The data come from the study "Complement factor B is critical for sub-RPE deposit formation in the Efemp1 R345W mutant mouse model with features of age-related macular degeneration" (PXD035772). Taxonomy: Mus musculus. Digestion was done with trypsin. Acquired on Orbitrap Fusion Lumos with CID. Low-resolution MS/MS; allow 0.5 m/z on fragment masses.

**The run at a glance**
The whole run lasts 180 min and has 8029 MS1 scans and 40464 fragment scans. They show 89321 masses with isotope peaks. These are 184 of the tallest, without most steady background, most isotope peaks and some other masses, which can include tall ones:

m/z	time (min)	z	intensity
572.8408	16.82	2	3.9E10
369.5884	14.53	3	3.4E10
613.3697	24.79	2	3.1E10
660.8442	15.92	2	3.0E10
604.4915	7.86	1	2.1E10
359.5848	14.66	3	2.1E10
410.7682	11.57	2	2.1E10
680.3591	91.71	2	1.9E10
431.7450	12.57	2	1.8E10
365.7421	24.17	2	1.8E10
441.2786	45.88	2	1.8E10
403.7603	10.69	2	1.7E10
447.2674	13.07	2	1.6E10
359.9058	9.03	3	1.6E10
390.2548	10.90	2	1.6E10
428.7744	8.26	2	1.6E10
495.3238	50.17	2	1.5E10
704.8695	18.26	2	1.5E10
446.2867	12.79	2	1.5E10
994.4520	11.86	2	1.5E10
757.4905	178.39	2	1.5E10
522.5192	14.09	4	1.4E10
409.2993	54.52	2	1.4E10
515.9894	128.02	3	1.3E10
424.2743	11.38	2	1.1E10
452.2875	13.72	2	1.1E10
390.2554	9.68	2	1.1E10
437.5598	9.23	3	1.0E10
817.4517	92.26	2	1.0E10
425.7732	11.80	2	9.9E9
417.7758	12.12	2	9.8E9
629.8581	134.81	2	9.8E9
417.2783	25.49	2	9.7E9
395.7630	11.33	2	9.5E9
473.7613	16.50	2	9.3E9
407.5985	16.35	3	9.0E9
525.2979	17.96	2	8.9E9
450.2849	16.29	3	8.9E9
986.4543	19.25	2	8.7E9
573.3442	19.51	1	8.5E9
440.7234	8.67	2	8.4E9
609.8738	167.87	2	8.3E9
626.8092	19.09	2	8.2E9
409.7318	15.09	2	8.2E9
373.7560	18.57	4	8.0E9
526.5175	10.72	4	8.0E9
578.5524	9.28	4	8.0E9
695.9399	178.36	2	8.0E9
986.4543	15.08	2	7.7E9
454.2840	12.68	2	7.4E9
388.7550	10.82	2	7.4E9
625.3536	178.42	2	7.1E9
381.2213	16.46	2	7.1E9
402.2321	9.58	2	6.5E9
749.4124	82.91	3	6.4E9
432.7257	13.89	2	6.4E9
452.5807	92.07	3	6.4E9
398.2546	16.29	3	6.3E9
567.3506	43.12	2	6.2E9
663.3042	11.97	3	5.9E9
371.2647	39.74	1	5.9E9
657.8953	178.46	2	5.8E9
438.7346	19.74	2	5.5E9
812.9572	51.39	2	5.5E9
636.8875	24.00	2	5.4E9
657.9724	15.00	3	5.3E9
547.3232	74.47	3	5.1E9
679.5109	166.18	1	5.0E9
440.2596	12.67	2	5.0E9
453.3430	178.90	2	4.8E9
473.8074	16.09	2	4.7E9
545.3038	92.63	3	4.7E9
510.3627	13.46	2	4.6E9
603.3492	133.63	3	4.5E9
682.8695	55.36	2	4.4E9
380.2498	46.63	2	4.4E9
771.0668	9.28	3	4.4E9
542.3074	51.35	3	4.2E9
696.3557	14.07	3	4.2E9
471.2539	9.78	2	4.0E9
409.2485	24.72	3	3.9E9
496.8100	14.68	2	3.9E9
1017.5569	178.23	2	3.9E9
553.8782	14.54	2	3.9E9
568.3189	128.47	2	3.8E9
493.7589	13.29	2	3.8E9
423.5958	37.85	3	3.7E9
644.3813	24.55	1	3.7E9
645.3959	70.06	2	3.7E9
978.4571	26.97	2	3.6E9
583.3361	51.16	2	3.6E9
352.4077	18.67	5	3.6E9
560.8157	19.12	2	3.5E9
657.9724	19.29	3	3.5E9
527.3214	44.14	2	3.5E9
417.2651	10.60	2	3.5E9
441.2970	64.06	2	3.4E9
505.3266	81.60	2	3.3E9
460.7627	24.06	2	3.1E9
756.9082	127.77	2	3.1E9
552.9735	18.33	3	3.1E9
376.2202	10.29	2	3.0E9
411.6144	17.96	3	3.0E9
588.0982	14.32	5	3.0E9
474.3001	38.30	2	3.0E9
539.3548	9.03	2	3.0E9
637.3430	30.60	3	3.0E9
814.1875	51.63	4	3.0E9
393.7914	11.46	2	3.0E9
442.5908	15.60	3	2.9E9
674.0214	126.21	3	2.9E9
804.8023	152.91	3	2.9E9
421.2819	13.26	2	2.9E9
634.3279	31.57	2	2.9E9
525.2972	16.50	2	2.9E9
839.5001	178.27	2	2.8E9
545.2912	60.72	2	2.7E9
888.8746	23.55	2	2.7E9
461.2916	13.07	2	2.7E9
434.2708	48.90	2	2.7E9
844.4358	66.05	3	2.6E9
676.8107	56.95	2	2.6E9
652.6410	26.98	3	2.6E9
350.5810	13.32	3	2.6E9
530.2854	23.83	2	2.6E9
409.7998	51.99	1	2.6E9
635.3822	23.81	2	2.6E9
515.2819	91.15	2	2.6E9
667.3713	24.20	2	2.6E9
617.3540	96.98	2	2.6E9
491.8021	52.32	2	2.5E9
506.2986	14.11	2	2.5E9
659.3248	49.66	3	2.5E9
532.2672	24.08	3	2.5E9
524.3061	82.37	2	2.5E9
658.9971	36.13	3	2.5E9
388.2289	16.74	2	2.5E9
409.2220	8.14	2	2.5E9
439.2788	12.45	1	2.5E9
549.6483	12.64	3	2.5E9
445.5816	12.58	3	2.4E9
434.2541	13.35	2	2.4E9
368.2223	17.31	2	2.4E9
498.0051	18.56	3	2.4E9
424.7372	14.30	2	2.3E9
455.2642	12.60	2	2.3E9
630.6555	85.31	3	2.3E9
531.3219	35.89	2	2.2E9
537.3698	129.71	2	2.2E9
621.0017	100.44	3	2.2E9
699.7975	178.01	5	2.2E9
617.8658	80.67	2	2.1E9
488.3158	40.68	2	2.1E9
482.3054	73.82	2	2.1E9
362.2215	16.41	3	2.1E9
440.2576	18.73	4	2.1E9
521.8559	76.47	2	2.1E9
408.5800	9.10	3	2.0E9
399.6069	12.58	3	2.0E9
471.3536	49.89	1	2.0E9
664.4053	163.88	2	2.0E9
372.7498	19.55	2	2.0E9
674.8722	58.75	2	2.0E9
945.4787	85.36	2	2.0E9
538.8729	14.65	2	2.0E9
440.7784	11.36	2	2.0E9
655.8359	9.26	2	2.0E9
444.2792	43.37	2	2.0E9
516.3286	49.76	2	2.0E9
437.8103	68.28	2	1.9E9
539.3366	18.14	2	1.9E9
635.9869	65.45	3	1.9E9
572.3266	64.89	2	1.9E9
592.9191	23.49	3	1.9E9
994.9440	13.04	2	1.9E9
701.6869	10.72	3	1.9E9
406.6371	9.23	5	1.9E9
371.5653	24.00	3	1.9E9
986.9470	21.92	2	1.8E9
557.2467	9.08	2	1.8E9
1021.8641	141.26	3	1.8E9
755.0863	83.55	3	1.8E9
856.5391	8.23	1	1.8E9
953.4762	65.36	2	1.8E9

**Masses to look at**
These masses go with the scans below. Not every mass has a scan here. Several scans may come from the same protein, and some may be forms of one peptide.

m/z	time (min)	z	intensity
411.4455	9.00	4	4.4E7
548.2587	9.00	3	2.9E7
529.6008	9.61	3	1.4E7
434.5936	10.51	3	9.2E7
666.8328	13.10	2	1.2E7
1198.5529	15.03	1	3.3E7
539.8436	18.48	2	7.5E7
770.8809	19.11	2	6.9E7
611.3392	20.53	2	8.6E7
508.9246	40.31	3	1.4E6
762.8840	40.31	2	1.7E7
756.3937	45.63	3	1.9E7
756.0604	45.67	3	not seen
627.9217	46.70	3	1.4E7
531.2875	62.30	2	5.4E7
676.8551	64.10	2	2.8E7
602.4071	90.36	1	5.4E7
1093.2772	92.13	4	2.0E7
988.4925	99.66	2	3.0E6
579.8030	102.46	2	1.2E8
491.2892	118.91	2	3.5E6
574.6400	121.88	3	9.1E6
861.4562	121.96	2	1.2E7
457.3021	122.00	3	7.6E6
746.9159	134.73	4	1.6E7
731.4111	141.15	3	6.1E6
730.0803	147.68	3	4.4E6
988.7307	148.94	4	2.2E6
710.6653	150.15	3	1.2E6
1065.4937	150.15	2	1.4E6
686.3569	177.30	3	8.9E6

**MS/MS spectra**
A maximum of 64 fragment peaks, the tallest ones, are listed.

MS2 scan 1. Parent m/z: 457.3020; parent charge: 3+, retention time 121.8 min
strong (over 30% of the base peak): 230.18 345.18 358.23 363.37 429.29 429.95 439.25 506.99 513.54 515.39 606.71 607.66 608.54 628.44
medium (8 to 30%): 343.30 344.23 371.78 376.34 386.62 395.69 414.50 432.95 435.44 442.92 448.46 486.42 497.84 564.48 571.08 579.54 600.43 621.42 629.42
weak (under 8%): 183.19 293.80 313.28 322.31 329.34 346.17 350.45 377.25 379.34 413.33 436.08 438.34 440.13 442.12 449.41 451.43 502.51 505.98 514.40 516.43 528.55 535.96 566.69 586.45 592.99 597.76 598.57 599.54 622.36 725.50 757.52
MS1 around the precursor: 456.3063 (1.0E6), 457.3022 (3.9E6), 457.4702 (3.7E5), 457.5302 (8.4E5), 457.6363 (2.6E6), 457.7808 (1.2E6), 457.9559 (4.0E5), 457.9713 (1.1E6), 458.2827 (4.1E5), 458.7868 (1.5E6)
Putative peptide: (tmt)-DLGLPIRK(tmt)
Est. probability: 0.55
Peaks accounted for: 345.18 [b1], 358.23 [y1-H2O], 363.37 [b5 2+], 371.78 [y4 2+], 376.34 [y1], 377.25 [y1 13C], 497.84 [b7 2+], 513.54 [y7 2+], 515.39 [b3], 516.43 [b3 13C], 628.44 [b4], 629.42 [b4 13C], 725.50 [b5]

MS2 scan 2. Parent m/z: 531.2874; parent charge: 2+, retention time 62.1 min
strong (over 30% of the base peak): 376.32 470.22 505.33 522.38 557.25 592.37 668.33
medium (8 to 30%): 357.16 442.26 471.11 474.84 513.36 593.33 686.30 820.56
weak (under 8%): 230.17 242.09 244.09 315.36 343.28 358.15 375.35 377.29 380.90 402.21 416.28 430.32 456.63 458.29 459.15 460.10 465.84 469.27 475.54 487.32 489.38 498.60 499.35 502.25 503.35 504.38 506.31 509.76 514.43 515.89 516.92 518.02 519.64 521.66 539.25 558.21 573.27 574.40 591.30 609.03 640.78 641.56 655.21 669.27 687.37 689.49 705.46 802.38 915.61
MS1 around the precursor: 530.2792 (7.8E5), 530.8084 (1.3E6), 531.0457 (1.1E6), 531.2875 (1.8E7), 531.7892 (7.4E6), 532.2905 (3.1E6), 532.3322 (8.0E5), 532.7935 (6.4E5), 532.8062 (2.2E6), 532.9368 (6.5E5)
Putative peptide: (ac)-AQDLSEK(tmt)
Est. probability: 0.99
Peaks accounted for: 242.09 [b2], 357.16 [b3], 358.15 [b3 13C], 376.32 [y1], 377.29 [y1 13C], 442.26 [a4], 470.22 [b4], 471.11 [b4 13C], 474.84 [y6 2+], 487.32 [y2-H2O], 505.33 [y2], 506.31 [y2 13C], 522.38 [parent-H2O 2+], 539.25 [b5-H2O], 557.25 [b5], 558.21 [b5 13C], 574.40 [y3-H2O], 592.37 [y3], 593.33 [y3 13C], 668.33 [b6-H2O], 686.30 [b6], 705.46 [y4], 802.38 [y5-H2O], 820.56 [y5]

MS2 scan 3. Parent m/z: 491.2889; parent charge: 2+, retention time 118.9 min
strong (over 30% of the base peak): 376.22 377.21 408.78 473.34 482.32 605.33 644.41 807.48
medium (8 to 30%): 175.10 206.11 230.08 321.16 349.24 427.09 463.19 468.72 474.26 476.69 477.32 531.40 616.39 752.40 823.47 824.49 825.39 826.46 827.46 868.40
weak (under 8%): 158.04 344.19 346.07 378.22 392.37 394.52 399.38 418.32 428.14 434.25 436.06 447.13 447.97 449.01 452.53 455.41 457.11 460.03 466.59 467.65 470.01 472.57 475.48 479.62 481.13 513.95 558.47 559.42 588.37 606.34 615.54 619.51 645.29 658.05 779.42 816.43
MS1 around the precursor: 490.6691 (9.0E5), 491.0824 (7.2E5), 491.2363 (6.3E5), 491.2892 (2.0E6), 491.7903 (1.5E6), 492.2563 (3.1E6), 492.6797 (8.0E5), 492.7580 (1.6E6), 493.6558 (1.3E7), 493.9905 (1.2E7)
Putative peptide: no peptide assigned

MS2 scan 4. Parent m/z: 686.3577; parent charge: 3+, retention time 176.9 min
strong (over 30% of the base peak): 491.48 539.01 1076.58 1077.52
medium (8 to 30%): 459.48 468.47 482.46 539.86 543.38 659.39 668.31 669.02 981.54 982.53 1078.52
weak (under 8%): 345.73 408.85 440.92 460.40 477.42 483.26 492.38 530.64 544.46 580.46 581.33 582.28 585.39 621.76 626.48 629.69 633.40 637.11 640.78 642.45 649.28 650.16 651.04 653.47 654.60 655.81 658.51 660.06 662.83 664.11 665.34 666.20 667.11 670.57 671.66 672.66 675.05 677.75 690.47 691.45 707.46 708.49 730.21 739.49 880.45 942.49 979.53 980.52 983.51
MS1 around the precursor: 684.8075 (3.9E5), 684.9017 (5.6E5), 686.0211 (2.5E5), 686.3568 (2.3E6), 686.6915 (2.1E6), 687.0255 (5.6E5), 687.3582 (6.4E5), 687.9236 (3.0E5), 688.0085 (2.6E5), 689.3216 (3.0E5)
Putative peptide: (tmt)-VTIM(ox)W(kyn)TPPDSVVSGYR
Est. probability: 0.40
Peaks accounted for: 491.48 [b6 2+], 539.01 [y10 2+], 543.38 [b3], 544.46 [b3 13C], 581.33 [y5], 690.47 [b4], 880.45 [b5], 979.53 [y9], 980.52 [y9 13C], 981.54 [b6], 982.53 [b6 13C], 1076.58 [y10]

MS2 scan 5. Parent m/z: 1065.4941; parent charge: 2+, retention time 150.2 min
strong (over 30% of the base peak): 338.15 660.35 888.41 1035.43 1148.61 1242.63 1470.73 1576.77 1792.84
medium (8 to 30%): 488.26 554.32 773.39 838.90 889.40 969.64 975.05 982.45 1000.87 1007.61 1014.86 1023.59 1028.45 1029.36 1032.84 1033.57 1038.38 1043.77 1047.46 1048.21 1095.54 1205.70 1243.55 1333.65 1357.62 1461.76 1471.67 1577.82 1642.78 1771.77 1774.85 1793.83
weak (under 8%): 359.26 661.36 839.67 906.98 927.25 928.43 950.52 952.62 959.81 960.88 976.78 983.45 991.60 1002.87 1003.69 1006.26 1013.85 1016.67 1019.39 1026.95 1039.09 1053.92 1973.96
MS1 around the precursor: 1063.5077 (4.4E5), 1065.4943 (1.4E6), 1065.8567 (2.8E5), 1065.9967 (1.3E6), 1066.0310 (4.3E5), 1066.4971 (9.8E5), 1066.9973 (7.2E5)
Putative peptide: (tmt)-EEGDLDFLGQQDTDYR
Est. probability: 0.99
Peaks accounted for: 338.15 [y2], 359.26 [b1], 488.26 [b2], 554.32 [y4], 660.35 [b4], 661.36 [b4 13C], 773.39 [b5], 888.41 [b6], 889.40 [b6 13C], 982.45 [y8], 983.45 [y8 13C], 1007.61 [a7], 1035.43 [b7], 1095.54 [y9], 1148.61 [b8], 1205.70 [b9], 1242.63 [y10], 1243.55 [y10 13C], 1333.65 [b10], 1357.62 [y11], 1461.76 [b11], 1470.73 [y12], 1471.67 [y12 13C], 1576.77 [b12], 1577.82 [b12 13C], 1642.78 [y14], 1771.77 [y15], 1774.85 [b14-H2O], 1792.84 [b14], 1793.83 [b14 13C]

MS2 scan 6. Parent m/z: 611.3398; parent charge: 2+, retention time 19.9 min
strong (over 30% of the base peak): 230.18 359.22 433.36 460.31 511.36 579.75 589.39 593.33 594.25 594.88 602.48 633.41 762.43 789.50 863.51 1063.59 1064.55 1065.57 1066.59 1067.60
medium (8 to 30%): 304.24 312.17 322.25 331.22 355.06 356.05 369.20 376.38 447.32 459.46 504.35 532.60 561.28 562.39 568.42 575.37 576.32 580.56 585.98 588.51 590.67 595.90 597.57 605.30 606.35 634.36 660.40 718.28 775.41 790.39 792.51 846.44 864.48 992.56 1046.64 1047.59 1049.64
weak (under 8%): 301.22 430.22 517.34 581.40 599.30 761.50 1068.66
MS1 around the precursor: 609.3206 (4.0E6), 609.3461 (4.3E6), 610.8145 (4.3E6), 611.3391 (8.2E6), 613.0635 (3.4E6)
Putative peptide: (tmt)-ETEAEGK(tmt)
Est. probability: 0.95
Peaks accounted for: 331.22 [a1], 359.22 [b1], 376.38 [y1], 433.36 [y2], 460.31 [b2], 561.28 [a3], 562.39 [y3], 589.39 [b3], 602.48 [parent-H2O 2+], 633.41 [y4], 634.36 [y4 13C], 660.40 [b4], 761.50 [a5], 762.43 [y5], 789.50 [b5], 790.39 [b5 13C], 846.44 [b6], 863.51 [y6], 864.48 [y6 13C]

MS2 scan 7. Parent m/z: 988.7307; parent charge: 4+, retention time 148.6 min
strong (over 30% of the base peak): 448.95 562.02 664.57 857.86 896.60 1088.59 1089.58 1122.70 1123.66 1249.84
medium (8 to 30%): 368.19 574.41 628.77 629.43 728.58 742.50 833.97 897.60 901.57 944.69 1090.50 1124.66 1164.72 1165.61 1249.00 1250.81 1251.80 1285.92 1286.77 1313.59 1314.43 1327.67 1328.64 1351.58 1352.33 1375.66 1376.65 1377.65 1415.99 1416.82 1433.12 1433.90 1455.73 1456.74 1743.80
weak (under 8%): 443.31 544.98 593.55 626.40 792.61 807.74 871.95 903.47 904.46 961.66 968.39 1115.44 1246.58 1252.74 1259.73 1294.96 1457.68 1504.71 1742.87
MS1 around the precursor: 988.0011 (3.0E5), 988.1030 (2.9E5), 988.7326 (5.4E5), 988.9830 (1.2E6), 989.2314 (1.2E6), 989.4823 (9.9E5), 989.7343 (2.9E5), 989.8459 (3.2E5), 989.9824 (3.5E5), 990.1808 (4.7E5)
Putative peptide: (tmt)-SSEGPSEGQPAAQPEM(ox)ESELETALEPEPPQPTK(tmt)
Est. probability: 0.90
Peaks accounted for: 448.95 [y6 2+], 544.98 [b9 2+], 562.02 [y8 2+], 574.41 [y3], 626.40 [y9 2+], 664.57 [b12 2+], 728.58 [b13 2+], 896.60 [y6], 897.60 [y6 13C], 903.47 [b7], 1088.59 [b9], 1089.58 [b9 13C], 1122.70 [y8], 1123.66 [y8 13C], 1249.00 [y20 2+], 1285.92 [b23-H2O 2+], 1294.96 [b23 2+], 1313.59 [y21 2+], 1327.67 [b12], 1328.64 [b12 13C], 1351.58 [b24 2+], 1415.99 [b25 2+], 1433.12 [y24 2+], 1455.73 [b13], 1456.74 [b13 13C]

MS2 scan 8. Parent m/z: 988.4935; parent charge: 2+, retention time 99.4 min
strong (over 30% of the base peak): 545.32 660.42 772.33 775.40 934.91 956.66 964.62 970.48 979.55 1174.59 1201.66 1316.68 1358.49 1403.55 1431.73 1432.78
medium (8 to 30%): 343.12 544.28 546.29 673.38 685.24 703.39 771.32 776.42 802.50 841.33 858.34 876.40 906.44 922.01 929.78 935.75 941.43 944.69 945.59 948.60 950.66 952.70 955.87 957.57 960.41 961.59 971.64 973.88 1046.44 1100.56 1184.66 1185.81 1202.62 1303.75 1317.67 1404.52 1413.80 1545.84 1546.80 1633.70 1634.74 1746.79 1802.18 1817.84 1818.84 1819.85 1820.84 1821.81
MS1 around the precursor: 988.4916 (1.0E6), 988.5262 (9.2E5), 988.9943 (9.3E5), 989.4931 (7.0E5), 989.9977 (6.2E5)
Putative peptide: (tmt)-LSDDN(deam)TIGQEEIQQR
Est. probability: 0.99
Peaks accounted for: 544.28 [y4], 545.32 [b3], 546.29 [b3 13C], 660.42 [b4], 673.38 [y5], 775.40 [b5], 776.42 [b5 13C], 802.50 [y6], 858.34 [b6-H2O], 876.40 [b6], 961.59 [a7], 970.48 [y8-NH3], 971.64 [y8-NH3 13C], 979.55 [parent-H2O 2+], 1046.44 [b8], 1100.56 [y9], 1174.59 [b9], 1184.66 [y10-NH3], 1185.81 [y10-NH3 13C], 1201.66 [y10], 1202.62 [y10 13C], 1303.75 [b10], 1316.68 [y11], 1317.67 [y11 13C], 1431.73 [y12], 1545.84 [b12], 1633.70 [y14], 1634.74 [y14 13C]

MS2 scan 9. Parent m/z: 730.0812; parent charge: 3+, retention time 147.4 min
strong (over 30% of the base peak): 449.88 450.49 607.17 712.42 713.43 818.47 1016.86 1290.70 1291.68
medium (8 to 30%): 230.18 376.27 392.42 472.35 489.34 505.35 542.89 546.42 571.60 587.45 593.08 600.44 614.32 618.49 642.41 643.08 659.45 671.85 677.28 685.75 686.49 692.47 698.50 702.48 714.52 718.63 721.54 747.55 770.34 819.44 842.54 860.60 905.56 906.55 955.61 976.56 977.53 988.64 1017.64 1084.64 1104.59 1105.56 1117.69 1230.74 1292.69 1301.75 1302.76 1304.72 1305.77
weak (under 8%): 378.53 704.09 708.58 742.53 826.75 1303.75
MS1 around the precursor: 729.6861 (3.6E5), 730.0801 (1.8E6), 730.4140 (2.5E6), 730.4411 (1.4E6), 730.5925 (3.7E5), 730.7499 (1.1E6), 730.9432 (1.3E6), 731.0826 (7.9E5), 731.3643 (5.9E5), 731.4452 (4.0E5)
Putative peptide: (tmt)-K(tmt)PVDWGAASPAIQSFR
Est. probability: 0.99
Peaks accounted for: 392.42 [b3 2+], 449.88 [b4 2+], 542.89 [b5 2+], 571.60 [b6 2+], 587.45 [b1], 607.17 [b7 2+], 642.41 [b8 2+], 721.54 [y6], 818.47 [y7], 819.44 [y7 13C], 826.75 [b12 2+], 905.56 [y8], 906.55 [y8 13C], 976.56 [y9], 1084.64 [b5], 1104.59 [y11], 1105.56 [y11 13C], 1290.70 [y12]

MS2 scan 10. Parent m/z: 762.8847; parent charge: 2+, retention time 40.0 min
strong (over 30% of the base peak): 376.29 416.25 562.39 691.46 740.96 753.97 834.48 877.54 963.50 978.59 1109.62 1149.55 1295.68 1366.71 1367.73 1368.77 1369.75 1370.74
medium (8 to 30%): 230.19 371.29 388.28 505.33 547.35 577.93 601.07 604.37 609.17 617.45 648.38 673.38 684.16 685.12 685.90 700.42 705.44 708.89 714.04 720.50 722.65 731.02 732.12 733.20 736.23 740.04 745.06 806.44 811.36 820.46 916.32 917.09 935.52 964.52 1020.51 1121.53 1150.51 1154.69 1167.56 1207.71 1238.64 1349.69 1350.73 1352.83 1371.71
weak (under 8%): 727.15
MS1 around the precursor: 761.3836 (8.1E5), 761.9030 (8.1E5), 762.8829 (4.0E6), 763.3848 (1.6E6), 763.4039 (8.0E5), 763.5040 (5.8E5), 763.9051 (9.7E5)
Putative peptide: (tmt)-GEMTGEEGEK(tmt)
Est. probability: 0.99
Peaks accounted for: 376.29 [y1], 388.28 [a2], 416.25 [b2], 505.33 [y2], 547.35 [b3], 562.39 [y3], 648.38 [b4], 673.38 [y4-H2O], 691.46 [y4], 705.44 [b5], 753.97 [parent-H2O 2+], 806.44 [a6], 820.46 [y5], 834.48 [b6], 877.54 [y6], 935.52 [a7], 963.50 [b7], 964.52 [b7 13C], 978.59 [y7], 1020.51 [b8], 1109.62 [y8], 1121.53 [a9], 1149.55 [b9], 1150.51 [b9 13C], 1238.64 [y9]

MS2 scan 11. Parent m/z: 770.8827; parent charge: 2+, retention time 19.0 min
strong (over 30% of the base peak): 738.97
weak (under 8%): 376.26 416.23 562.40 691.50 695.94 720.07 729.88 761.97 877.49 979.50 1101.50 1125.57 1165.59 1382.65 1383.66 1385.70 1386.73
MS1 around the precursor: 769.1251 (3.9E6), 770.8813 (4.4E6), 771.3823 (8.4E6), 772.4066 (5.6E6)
Against scan 10, this peptide measures about 16.00 Da heavier. Shared peaks include scan 10's b2, y3 and y4. Shifted by that mass: that scan's b7 to 979.50, b9 to 1165.59.
Putative peptide: (tmt)-GEM(ox)TGEEGEK(tmt)
Est. probability: 0.90
Peaks accounted for: 416.23 [b2], 562.40 [y3], 691.50 [y4], 979.50 [b7], 1165.59 [b9]

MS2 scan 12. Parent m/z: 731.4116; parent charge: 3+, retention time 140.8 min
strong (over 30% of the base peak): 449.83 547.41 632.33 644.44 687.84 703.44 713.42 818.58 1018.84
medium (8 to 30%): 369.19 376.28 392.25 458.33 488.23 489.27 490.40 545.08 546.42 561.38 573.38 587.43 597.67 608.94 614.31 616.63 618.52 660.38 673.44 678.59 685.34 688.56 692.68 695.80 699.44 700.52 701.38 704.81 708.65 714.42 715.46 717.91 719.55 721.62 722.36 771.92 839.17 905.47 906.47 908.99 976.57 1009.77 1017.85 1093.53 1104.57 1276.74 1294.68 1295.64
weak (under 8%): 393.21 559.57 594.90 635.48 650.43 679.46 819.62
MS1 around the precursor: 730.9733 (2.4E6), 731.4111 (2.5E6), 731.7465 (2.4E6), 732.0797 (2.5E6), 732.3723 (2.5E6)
Against scan 9, the neutral mass is about 3.99 Da heavier. Shared peaks include scan 9's b1, b4 2+, y7, y8, y9 and y11. Shifted by that mass, divided by the ion's charge: that scan's b5 2+ to 545.08, b6 2+ to 573.38, b7 2+ to 608.94, b8 2+ to 644.44, y12 to 1294.68.
Putative peptide: (tmt)-K(tmt)PVDW(kyn)GAASPAIQSFR
Est. probability: 0.90
Peaks accounted for: 392.25 [b3 2+ or y3-NH3], 449.83 [b4 2+], 545.08 [b5 2+], 559.57 [a1], 573.38 [b6 2+], 587.43 [b1], 608.94 [b7 2+], 632.33 [y5-H2O], 635.48 [b8-H2O 2+], 644.44 [b8 2+], 650.43 [y5], 687.84 [b9 2+], 703.44 [y6-H2O], 771.92 [b11 2+], 818.58 [y7], 905.47 [y8], 906.47 [y8 13C], 976.57 [y9], 1009.77 [b15 2+], 1104.57 [y11], 1294.68 [y12], 1295.64 [y12 13C]

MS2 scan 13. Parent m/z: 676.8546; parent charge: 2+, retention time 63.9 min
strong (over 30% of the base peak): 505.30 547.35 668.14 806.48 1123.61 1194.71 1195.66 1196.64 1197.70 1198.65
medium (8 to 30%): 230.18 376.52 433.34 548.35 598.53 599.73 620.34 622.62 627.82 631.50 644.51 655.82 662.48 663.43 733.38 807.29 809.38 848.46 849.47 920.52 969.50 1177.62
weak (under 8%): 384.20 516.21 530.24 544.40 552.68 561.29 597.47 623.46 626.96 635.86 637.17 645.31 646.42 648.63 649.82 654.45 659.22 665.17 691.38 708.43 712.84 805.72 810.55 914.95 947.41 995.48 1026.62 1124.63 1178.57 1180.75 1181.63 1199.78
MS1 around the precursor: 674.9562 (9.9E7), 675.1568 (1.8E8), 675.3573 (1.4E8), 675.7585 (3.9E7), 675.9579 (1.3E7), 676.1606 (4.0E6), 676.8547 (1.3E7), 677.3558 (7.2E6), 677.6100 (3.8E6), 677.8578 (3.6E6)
Putative peptide: (tmt)-PGC(cam)FDNGK(tmt)
Est. probability: 0.99
Peaks accounted for: 376.52 [y1], 384.20 [b2], 433.34 [y2], 516.21 [a3], 544.40 [b3], 547.35 [y3], 548.35 [y3 13C], 644.51 [y4-H2O], 662.48 [y4], 663.43 [y4 13C], 668.14 [parent-H2O 2+], 691.38 [b4], 806.48 [b5], 807.29 [b5 13C], 809.38 [y5], 810.55 [y5 13C], 920.52 [b6], 969.50 [y6], 1026.62 [y7]

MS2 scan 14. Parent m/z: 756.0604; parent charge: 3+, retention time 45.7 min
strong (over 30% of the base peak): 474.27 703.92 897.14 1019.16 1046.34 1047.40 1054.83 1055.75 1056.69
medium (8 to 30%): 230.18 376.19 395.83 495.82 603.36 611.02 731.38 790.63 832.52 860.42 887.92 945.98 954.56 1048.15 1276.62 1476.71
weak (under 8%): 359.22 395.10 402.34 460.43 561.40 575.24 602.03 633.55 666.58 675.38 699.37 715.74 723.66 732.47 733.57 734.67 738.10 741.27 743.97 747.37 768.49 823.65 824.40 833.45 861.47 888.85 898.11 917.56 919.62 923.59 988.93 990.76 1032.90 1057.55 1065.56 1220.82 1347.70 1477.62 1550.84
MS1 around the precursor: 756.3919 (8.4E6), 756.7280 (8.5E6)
Putative peptide: (tmt)-EDEQEGETEAEGK(tmt)K(tmt)
Est. probability: 0.99
Peaks accounted for: 359.22 [b1], 376.19 [y1], 395.83 [y3 2+], 460.43 [y4 2+], 474.27 [b2], 495.82 [y5 2+], 575.24 [a3], 602.03 [y7-H2O 2+], 603.36 [b3], 611.02 [y7 2+], 666.58 [y8-H2O 2+], 675.38 [y8 2+], 703.92 [y9 2+], 731.38 [b4], 732.47 [b4 13C], 733.57 [y2], 768.49 [y10 2+], 790.63 [y3], 823.65 [y11-H2O 2+], 832.52 [y11 2+], 860.42 [b5], 861.47 [b5 13C], 887.92 [y12-H2O 2+], 897.14 [y12 2+], 917.56 [b6], 919.62 [y4], 954.56 [y13 2+], 990.76 [y5], 1046.34 [b7], 1047.40 [b7 13C], 1220.82 [y7], 1276.62 [b9], 1347.70 [b10], 1476.71 [b11], 1477.62 [b11 13C]

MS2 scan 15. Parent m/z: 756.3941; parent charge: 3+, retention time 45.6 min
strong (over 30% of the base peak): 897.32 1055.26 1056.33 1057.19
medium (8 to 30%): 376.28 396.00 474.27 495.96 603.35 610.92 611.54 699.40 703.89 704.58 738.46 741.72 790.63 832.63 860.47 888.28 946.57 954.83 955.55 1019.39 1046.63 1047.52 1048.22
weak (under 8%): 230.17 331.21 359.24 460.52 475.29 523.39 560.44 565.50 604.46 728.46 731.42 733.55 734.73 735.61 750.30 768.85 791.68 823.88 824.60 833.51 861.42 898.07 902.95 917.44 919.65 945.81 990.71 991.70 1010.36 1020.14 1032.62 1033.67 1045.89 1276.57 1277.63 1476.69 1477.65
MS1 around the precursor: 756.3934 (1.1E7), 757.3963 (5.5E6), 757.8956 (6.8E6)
Putative peptide: (tmt)-EDEQEGETEAEGK(tmt)K(tmt) with an M+1 precursor
Est. probability: 0.99
Peaks accounted for: 331.21 [a1], 359.24 [b1], 376.28 [y1], 396.00 [y3 2+], 460.52 [y4 2+], 474.27 [b2], 475.29 [b2 13C], 495.96 [y5 2+], 560.44 [y6 2+], 565.50 [b8-H2O 2+], 603.35 [b3], 604.46 [b3 13C], 610.92 [y7 2+], 703.89 [y9 2+], 731.42 [b4], 733.55 [y2], 790.63 [y3], 791.68 [y3 13C], 832.63 [y11 2+], 860.47 [b5], 861.42 [b5 13C], 897.32 [y12 2+], 917.44 [b6], 919.65 [y4], 954.83 [y13 2+], 990.71 [y5], 991.70 [y5 13C], 1046.63 [b7], 1047.52 [b7 13C], 1276.57 [b9], 1277.63 [b9 13C], 1476.69 [b11], 1477.65 [b11 13C]

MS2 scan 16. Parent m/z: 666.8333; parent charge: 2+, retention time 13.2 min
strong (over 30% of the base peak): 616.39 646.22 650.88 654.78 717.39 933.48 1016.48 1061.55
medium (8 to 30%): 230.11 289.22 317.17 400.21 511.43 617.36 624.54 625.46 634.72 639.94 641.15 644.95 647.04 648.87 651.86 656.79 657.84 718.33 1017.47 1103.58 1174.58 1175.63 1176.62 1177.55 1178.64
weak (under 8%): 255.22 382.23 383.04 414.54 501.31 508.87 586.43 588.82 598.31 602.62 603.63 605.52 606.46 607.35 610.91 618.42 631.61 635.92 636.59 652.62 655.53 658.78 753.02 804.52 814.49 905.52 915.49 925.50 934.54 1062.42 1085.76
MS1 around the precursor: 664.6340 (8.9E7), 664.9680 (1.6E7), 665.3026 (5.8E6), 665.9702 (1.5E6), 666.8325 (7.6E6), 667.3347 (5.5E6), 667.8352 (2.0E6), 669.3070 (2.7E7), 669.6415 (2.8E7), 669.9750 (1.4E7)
Putative peptide: (tmt)-SPSDTSEQPR
Est. probability: 0.99
Peaks accounted for: 255.22 [y2-NH3], 289.22 [a1], 317.17 [b1], 382.23 [y3-H2O], 400.21 [y3], 501.31 [b3], 508.87 [y9 2+], 616.39 [y5 or b4], 657.84 [parent-H2O 2+], 717.39 [y6], 718.33 [y6 13C], 804.52 [b6], 814.49 [y7-H2O], 905.52 [a7], 915.49 [b7-H2O], 933.48 [b7], 934.54 [b7 13C], 1016.48 [y9], 1017.47 [y9 13C], 1061.55 [b8], 1062.42 [b8 13C]

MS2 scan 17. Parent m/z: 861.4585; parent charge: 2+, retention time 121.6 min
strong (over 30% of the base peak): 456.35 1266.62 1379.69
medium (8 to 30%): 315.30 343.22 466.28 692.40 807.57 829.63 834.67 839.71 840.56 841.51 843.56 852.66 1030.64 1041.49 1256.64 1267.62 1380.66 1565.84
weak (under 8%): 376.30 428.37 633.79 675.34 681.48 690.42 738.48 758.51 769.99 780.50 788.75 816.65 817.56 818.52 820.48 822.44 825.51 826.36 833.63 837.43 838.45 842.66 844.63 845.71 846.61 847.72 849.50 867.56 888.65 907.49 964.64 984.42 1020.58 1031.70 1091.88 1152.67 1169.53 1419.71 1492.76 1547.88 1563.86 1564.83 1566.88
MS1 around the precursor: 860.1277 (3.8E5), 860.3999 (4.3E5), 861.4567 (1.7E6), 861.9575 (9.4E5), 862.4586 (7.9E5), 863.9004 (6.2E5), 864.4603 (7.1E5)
Putative peptide: (tmt)-ILPQGEYPEYQR
Est. probability: 0.99
Peaks accounted for: 315.30 [a1], 343.22 [b1], 456.35 [b2], 466.28 [y3], 633.79 [y10 2+], 675.34 [y5-NH3], 681.48 [b4], 690.42 [y11 2+], 692.40 [y5], 738.48 [b5], 837.43 [y6-H2O], 838.45 [y6-NH3], 849.50 [b6-H2O], 852.66 [parent-H2O 2+], 867.56 [b6], 984.42 [y7], 1030.64 [b7], 1031.70 [b7 13C], 1041.49 [y8], 1169.53 [y9], 1256.64 [b9], 1266.62 [y10], 1267.62 [y10 13C], 1379.69 [y11], 1380.66 [y11 13C], 1419.71 [b10], 1547.88 [b11]

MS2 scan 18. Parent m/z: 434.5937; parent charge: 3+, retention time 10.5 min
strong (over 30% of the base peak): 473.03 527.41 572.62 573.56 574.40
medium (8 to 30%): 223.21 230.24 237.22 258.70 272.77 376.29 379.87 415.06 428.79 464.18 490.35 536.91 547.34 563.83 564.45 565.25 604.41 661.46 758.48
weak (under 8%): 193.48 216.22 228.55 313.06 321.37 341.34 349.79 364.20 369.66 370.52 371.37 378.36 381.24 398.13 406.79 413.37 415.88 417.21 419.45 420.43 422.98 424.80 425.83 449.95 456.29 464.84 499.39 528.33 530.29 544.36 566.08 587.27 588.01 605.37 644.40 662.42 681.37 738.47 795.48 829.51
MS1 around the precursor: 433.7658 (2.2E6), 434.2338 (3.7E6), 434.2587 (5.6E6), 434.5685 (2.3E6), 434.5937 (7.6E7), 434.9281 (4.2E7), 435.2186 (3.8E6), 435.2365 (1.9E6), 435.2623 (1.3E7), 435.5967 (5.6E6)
Putative peptide: (tmt)-RSAPGGGNK(tmt)
Est. probability: 0.99
Peaks accounted for: 237.22 [b2 2+], 272.77 [b3 2+], 321.37 [b4 2+], 349.79 [b5 2+], 376.29 [y1], 378.36 [b6 2+], 379.87 [y6 2+], 428.79 [parent-H2O 3+], 456.29 [b2-NH3], 464.18 [b8 2+], 490.35 [y2], 527.41 [b3-NH3], 528.33 [b3-NH3 13C], 544.36 [b3], 547.34 [y3], 604.41 [y4], 605.37 [y4 13C], 661.46 [y5], 662.42 [y5 13C], 758.48 [y6], 829.51 [y7]

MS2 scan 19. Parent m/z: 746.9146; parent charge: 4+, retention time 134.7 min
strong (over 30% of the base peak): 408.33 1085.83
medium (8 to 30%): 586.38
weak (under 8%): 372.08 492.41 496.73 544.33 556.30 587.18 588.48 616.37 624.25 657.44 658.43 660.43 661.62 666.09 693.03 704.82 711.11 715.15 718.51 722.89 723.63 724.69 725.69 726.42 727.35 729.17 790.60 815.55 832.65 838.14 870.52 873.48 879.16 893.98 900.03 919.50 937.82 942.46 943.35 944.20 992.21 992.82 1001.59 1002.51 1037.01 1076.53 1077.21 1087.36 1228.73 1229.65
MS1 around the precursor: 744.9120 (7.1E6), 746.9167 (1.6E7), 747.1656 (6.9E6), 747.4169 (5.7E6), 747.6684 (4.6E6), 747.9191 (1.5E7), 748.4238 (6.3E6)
Putative peptide: (tmt)-K(tmt)LDPAQSASREN(deam)LLEEQGSIALR
Est. probability: 0.95
Peaks accounted for: 408.33 [b3 2+], 586.38 [b12 3+], 873.48 [y8], 1085.83 [y20 2+], 1228.73 [y11], 1229.65 [y11 13C]

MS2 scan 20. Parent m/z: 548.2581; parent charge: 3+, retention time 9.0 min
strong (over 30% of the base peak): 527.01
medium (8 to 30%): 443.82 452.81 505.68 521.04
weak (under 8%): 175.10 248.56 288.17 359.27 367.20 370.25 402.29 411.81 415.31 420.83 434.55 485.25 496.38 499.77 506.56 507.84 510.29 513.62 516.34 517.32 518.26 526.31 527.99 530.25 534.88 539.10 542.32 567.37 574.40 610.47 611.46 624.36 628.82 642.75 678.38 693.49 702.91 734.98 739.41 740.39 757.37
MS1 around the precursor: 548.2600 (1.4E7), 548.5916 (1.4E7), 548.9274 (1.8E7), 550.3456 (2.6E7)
Putative peptide: (tmt)-HEAGDM(ox)M(ox)GGHAIR
Est. probability: 0.99
Peaks accounted for: 359.27 [y3], 443.82 [b6 2+], 452.81 [y8 2+], 517.32 [b7 2+], 542.32 [parent-H2O 3+], 610.47 [y6], 611.46 [y6 13C], 642.75 [b10 2+], 678.38 [b11 2+], 734.98 [b12 2+], 739.41 [b5], 740.39 [b5 13C], 757.37 [y7]

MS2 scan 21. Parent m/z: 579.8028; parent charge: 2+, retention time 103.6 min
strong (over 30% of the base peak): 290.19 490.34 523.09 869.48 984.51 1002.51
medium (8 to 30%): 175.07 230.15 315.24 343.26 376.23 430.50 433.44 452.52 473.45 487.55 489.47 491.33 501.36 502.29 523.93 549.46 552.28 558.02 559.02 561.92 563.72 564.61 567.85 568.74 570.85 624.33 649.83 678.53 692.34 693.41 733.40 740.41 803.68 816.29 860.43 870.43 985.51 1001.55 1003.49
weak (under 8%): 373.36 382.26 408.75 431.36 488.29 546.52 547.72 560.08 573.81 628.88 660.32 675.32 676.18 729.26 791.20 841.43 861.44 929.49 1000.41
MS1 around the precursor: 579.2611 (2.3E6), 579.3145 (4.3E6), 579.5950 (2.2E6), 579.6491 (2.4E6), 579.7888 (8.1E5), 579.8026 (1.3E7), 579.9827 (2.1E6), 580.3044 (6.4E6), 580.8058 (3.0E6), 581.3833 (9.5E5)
Putative peptide: (tmt)-ISFYEDR
Est. probability: 0.80
Peaks accounted for: 175.07 [y1], 290.19 [y2], 315.24 [a1], 343.26 [b1], 408.75 [y6 2+], 549.46 [a3], 570.85 [parent-H2O 2+], 729.26 [y5], 740.41 [b4], 816.29 [y6], 841.43 [a5], 869.48 [b5], 870.43 [b5 13C], 984.51 [b6], 985.51 [b6 13C]

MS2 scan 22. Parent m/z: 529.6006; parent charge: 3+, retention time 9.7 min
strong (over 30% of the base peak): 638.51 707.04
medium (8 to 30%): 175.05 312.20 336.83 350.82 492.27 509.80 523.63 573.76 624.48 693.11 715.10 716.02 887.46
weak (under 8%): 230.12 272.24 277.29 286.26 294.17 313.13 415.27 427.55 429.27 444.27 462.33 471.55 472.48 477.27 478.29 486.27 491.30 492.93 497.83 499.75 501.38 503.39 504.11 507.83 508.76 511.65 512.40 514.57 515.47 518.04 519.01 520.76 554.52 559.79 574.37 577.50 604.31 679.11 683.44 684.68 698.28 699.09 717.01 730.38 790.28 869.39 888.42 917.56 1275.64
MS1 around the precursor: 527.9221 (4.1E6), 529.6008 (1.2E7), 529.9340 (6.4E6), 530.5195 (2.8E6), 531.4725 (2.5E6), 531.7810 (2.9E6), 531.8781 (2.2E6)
Putative peptide: (tmt)-GQREPGEYEHR
Est. probability: 0.99
Peaks accounted for: 175.05 [y1], 286.26 [b3 2+], 294.17 [y2-H2O], 312.20 [y2], 350.82 [b4 2+], 444.27 [y7 2+], 492.27 [b7 2+], 499.75 [y8-H2O 2+], 508.76 [y8 2+], 523.63 [parent-H2O 3+], 573.76 [b8 2+], 604.31 [y4], 638.51 [b9 2+], 683.44 [b4-NH3], 707.04 [b10 2+], 887.46 [y7], 888.42 [y7 13C], 1275.64 [b9]

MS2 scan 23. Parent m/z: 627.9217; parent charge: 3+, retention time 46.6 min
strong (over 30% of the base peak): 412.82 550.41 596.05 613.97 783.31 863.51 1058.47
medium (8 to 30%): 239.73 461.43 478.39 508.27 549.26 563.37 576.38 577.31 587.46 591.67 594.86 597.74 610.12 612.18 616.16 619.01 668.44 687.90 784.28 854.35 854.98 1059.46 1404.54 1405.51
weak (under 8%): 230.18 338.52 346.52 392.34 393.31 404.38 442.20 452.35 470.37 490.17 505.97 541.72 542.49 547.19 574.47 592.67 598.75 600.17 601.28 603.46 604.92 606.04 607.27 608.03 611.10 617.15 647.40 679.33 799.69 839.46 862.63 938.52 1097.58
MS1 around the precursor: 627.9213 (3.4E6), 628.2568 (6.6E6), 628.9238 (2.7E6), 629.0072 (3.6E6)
Putative peptide: (tmt)-RYDC(cam)DC(cam)DC(cam)ADFR
Est. probability: 0.98
Peaks accounted for: 392.34 [y6 2+], 412.82 [b4 2+], 461.43 [b5-H2O 2+], 470.37 [b5 2+], 508.27 [y4], 549.26 [b2], 550.41 [b6 2+], 610.12 [y9 2+], 647.40 [b3-NH3], 668.44 [y5], 687.90 [b8 2+], 783.31 [y6], 784.28 [y6 13C], 854.35 [b11 2+], 1058.47 [y8], 1059.46 [y8 13C]

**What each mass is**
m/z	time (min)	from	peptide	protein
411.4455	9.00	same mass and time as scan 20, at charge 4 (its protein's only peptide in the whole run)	(tmt)-HEAGDM(ox)M(ox)GGHAIR	Ctsb (rests on one peptide)
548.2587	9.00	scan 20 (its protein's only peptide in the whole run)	(tmt)-HEAGDM(ox)M(ox)GGHAIR	Ctsb (rests on one peptide)
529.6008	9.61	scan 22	(tmt)-GQREPGEYEHR	Mcam
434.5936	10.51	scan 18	(tmt)-RSAPGGGNK(tmt)	Npm1
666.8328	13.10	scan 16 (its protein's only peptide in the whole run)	(tmt)-SPSDTSEQPR	Pip5k1c (rests on one peptide)
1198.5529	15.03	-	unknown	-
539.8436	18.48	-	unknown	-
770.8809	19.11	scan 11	(tmt)-GEM(ox)TGEEGEK(tmt)	Slc24a1
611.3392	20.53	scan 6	(tmt)-ETEAEGK(tmt)	Slc24a1
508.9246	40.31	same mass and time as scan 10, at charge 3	(tmt)-GEMTGEEGEK(tmt)	Slc24a1
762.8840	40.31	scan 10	(tmt)-GEMTGEEGEK(tmt)	Slc24a1
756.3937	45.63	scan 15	(tmt)-EDEQEGETEAEGK(tmt)K(tmt) with an M+1 precursor	Slc24a1
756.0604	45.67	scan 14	(tmt)-EDEQEGETEAEGK(tmt)K(tmt)	Slc24a1
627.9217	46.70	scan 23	(tmt)-RYDC(cam)DC(cam)DC(cam)ADFR	Crygs
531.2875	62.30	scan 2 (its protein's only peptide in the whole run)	(ac)-AQDLSEK(tmt)	Gngt2 (rests on one peptide)
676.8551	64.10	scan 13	(tmt)-PGC(cam)FDNGK(tmt)	Fn1
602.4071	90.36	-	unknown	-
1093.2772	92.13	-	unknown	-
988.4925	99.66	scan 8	(tmt)-LSDDN(deam)TIGQEEIQQR	Sptan1
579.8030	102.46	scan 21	(tmt)-ISFYEDR (uncertain)	Crygs, if the peptide is right
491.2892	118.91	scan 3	unknown	-
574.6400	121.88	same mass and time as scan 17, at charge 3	(tmt)-ILPQGEYPEYQR	Crygs
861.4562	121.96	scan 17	(tmt)-ILPQGEYPEYQR	Crygs
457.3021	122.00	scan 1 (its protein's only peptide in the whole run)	(tmt)-DLGLPIRK(tmt) (uncertain)	Pgghg, if the peptide is right (rests on one peptide)
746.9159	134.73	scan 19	(tmt)-K(tmt)LDPAQSASREN(deam)LLEEQGSIALR	Sptan1
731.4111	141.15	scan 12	(tmt)-K(tmt)PVDW(kyn)GAASPAIQSFR	Crygs
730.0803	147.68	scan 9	(tmt)-K(tmt)PVDWGAASPAIQSFR	Crygs
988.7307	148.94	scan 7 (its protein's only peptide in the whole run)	(tmt)-SSEGPSEGQPAAQPEM(ox)ESELETALEPEPPQPTK(tmt)	Cavin3 (rests on one peptide)
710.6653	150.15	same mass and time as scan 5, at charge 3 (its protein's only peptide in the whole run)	(tmt)-EEGDLDFLGQQDTDYR	Rbm6 (rests on one peptide)
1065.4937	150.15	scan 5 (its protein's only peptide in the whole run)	(tmt)-EEGDLDFLGQQDTDYR	Rbm6 (rests on one peptide)
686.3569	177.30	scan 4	(tmt)-VTIM(ox)W(kyn)TPPDSVVSGYR (only a guess)	Fn1, if the peptide is right

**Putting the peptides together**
- Scans 6, 10, 11, 14 and 15: 3 peptides of Sodium/potassium/calcium exchanger 1 (Slc24a1, Q91WD8). These scans cover residues 720-729, 756-762 and 774-787 of its 1130 residues.
- Scans 8 and 19: 2 peptides of Spectrin alpha chain, non-erythrocytic 1 (Sptan1, P16546). These scans cover residues 1023-1045 and 1830-1844 of its 2472 residues.
- Scans 9, 12, 17 and 23: 3 peptides of Gamma-crystallin S (Crygs, O35486). These scans cover residues 20-31, 61-72 and 159-174 of its 178 residues. Scan 21 may belong here too.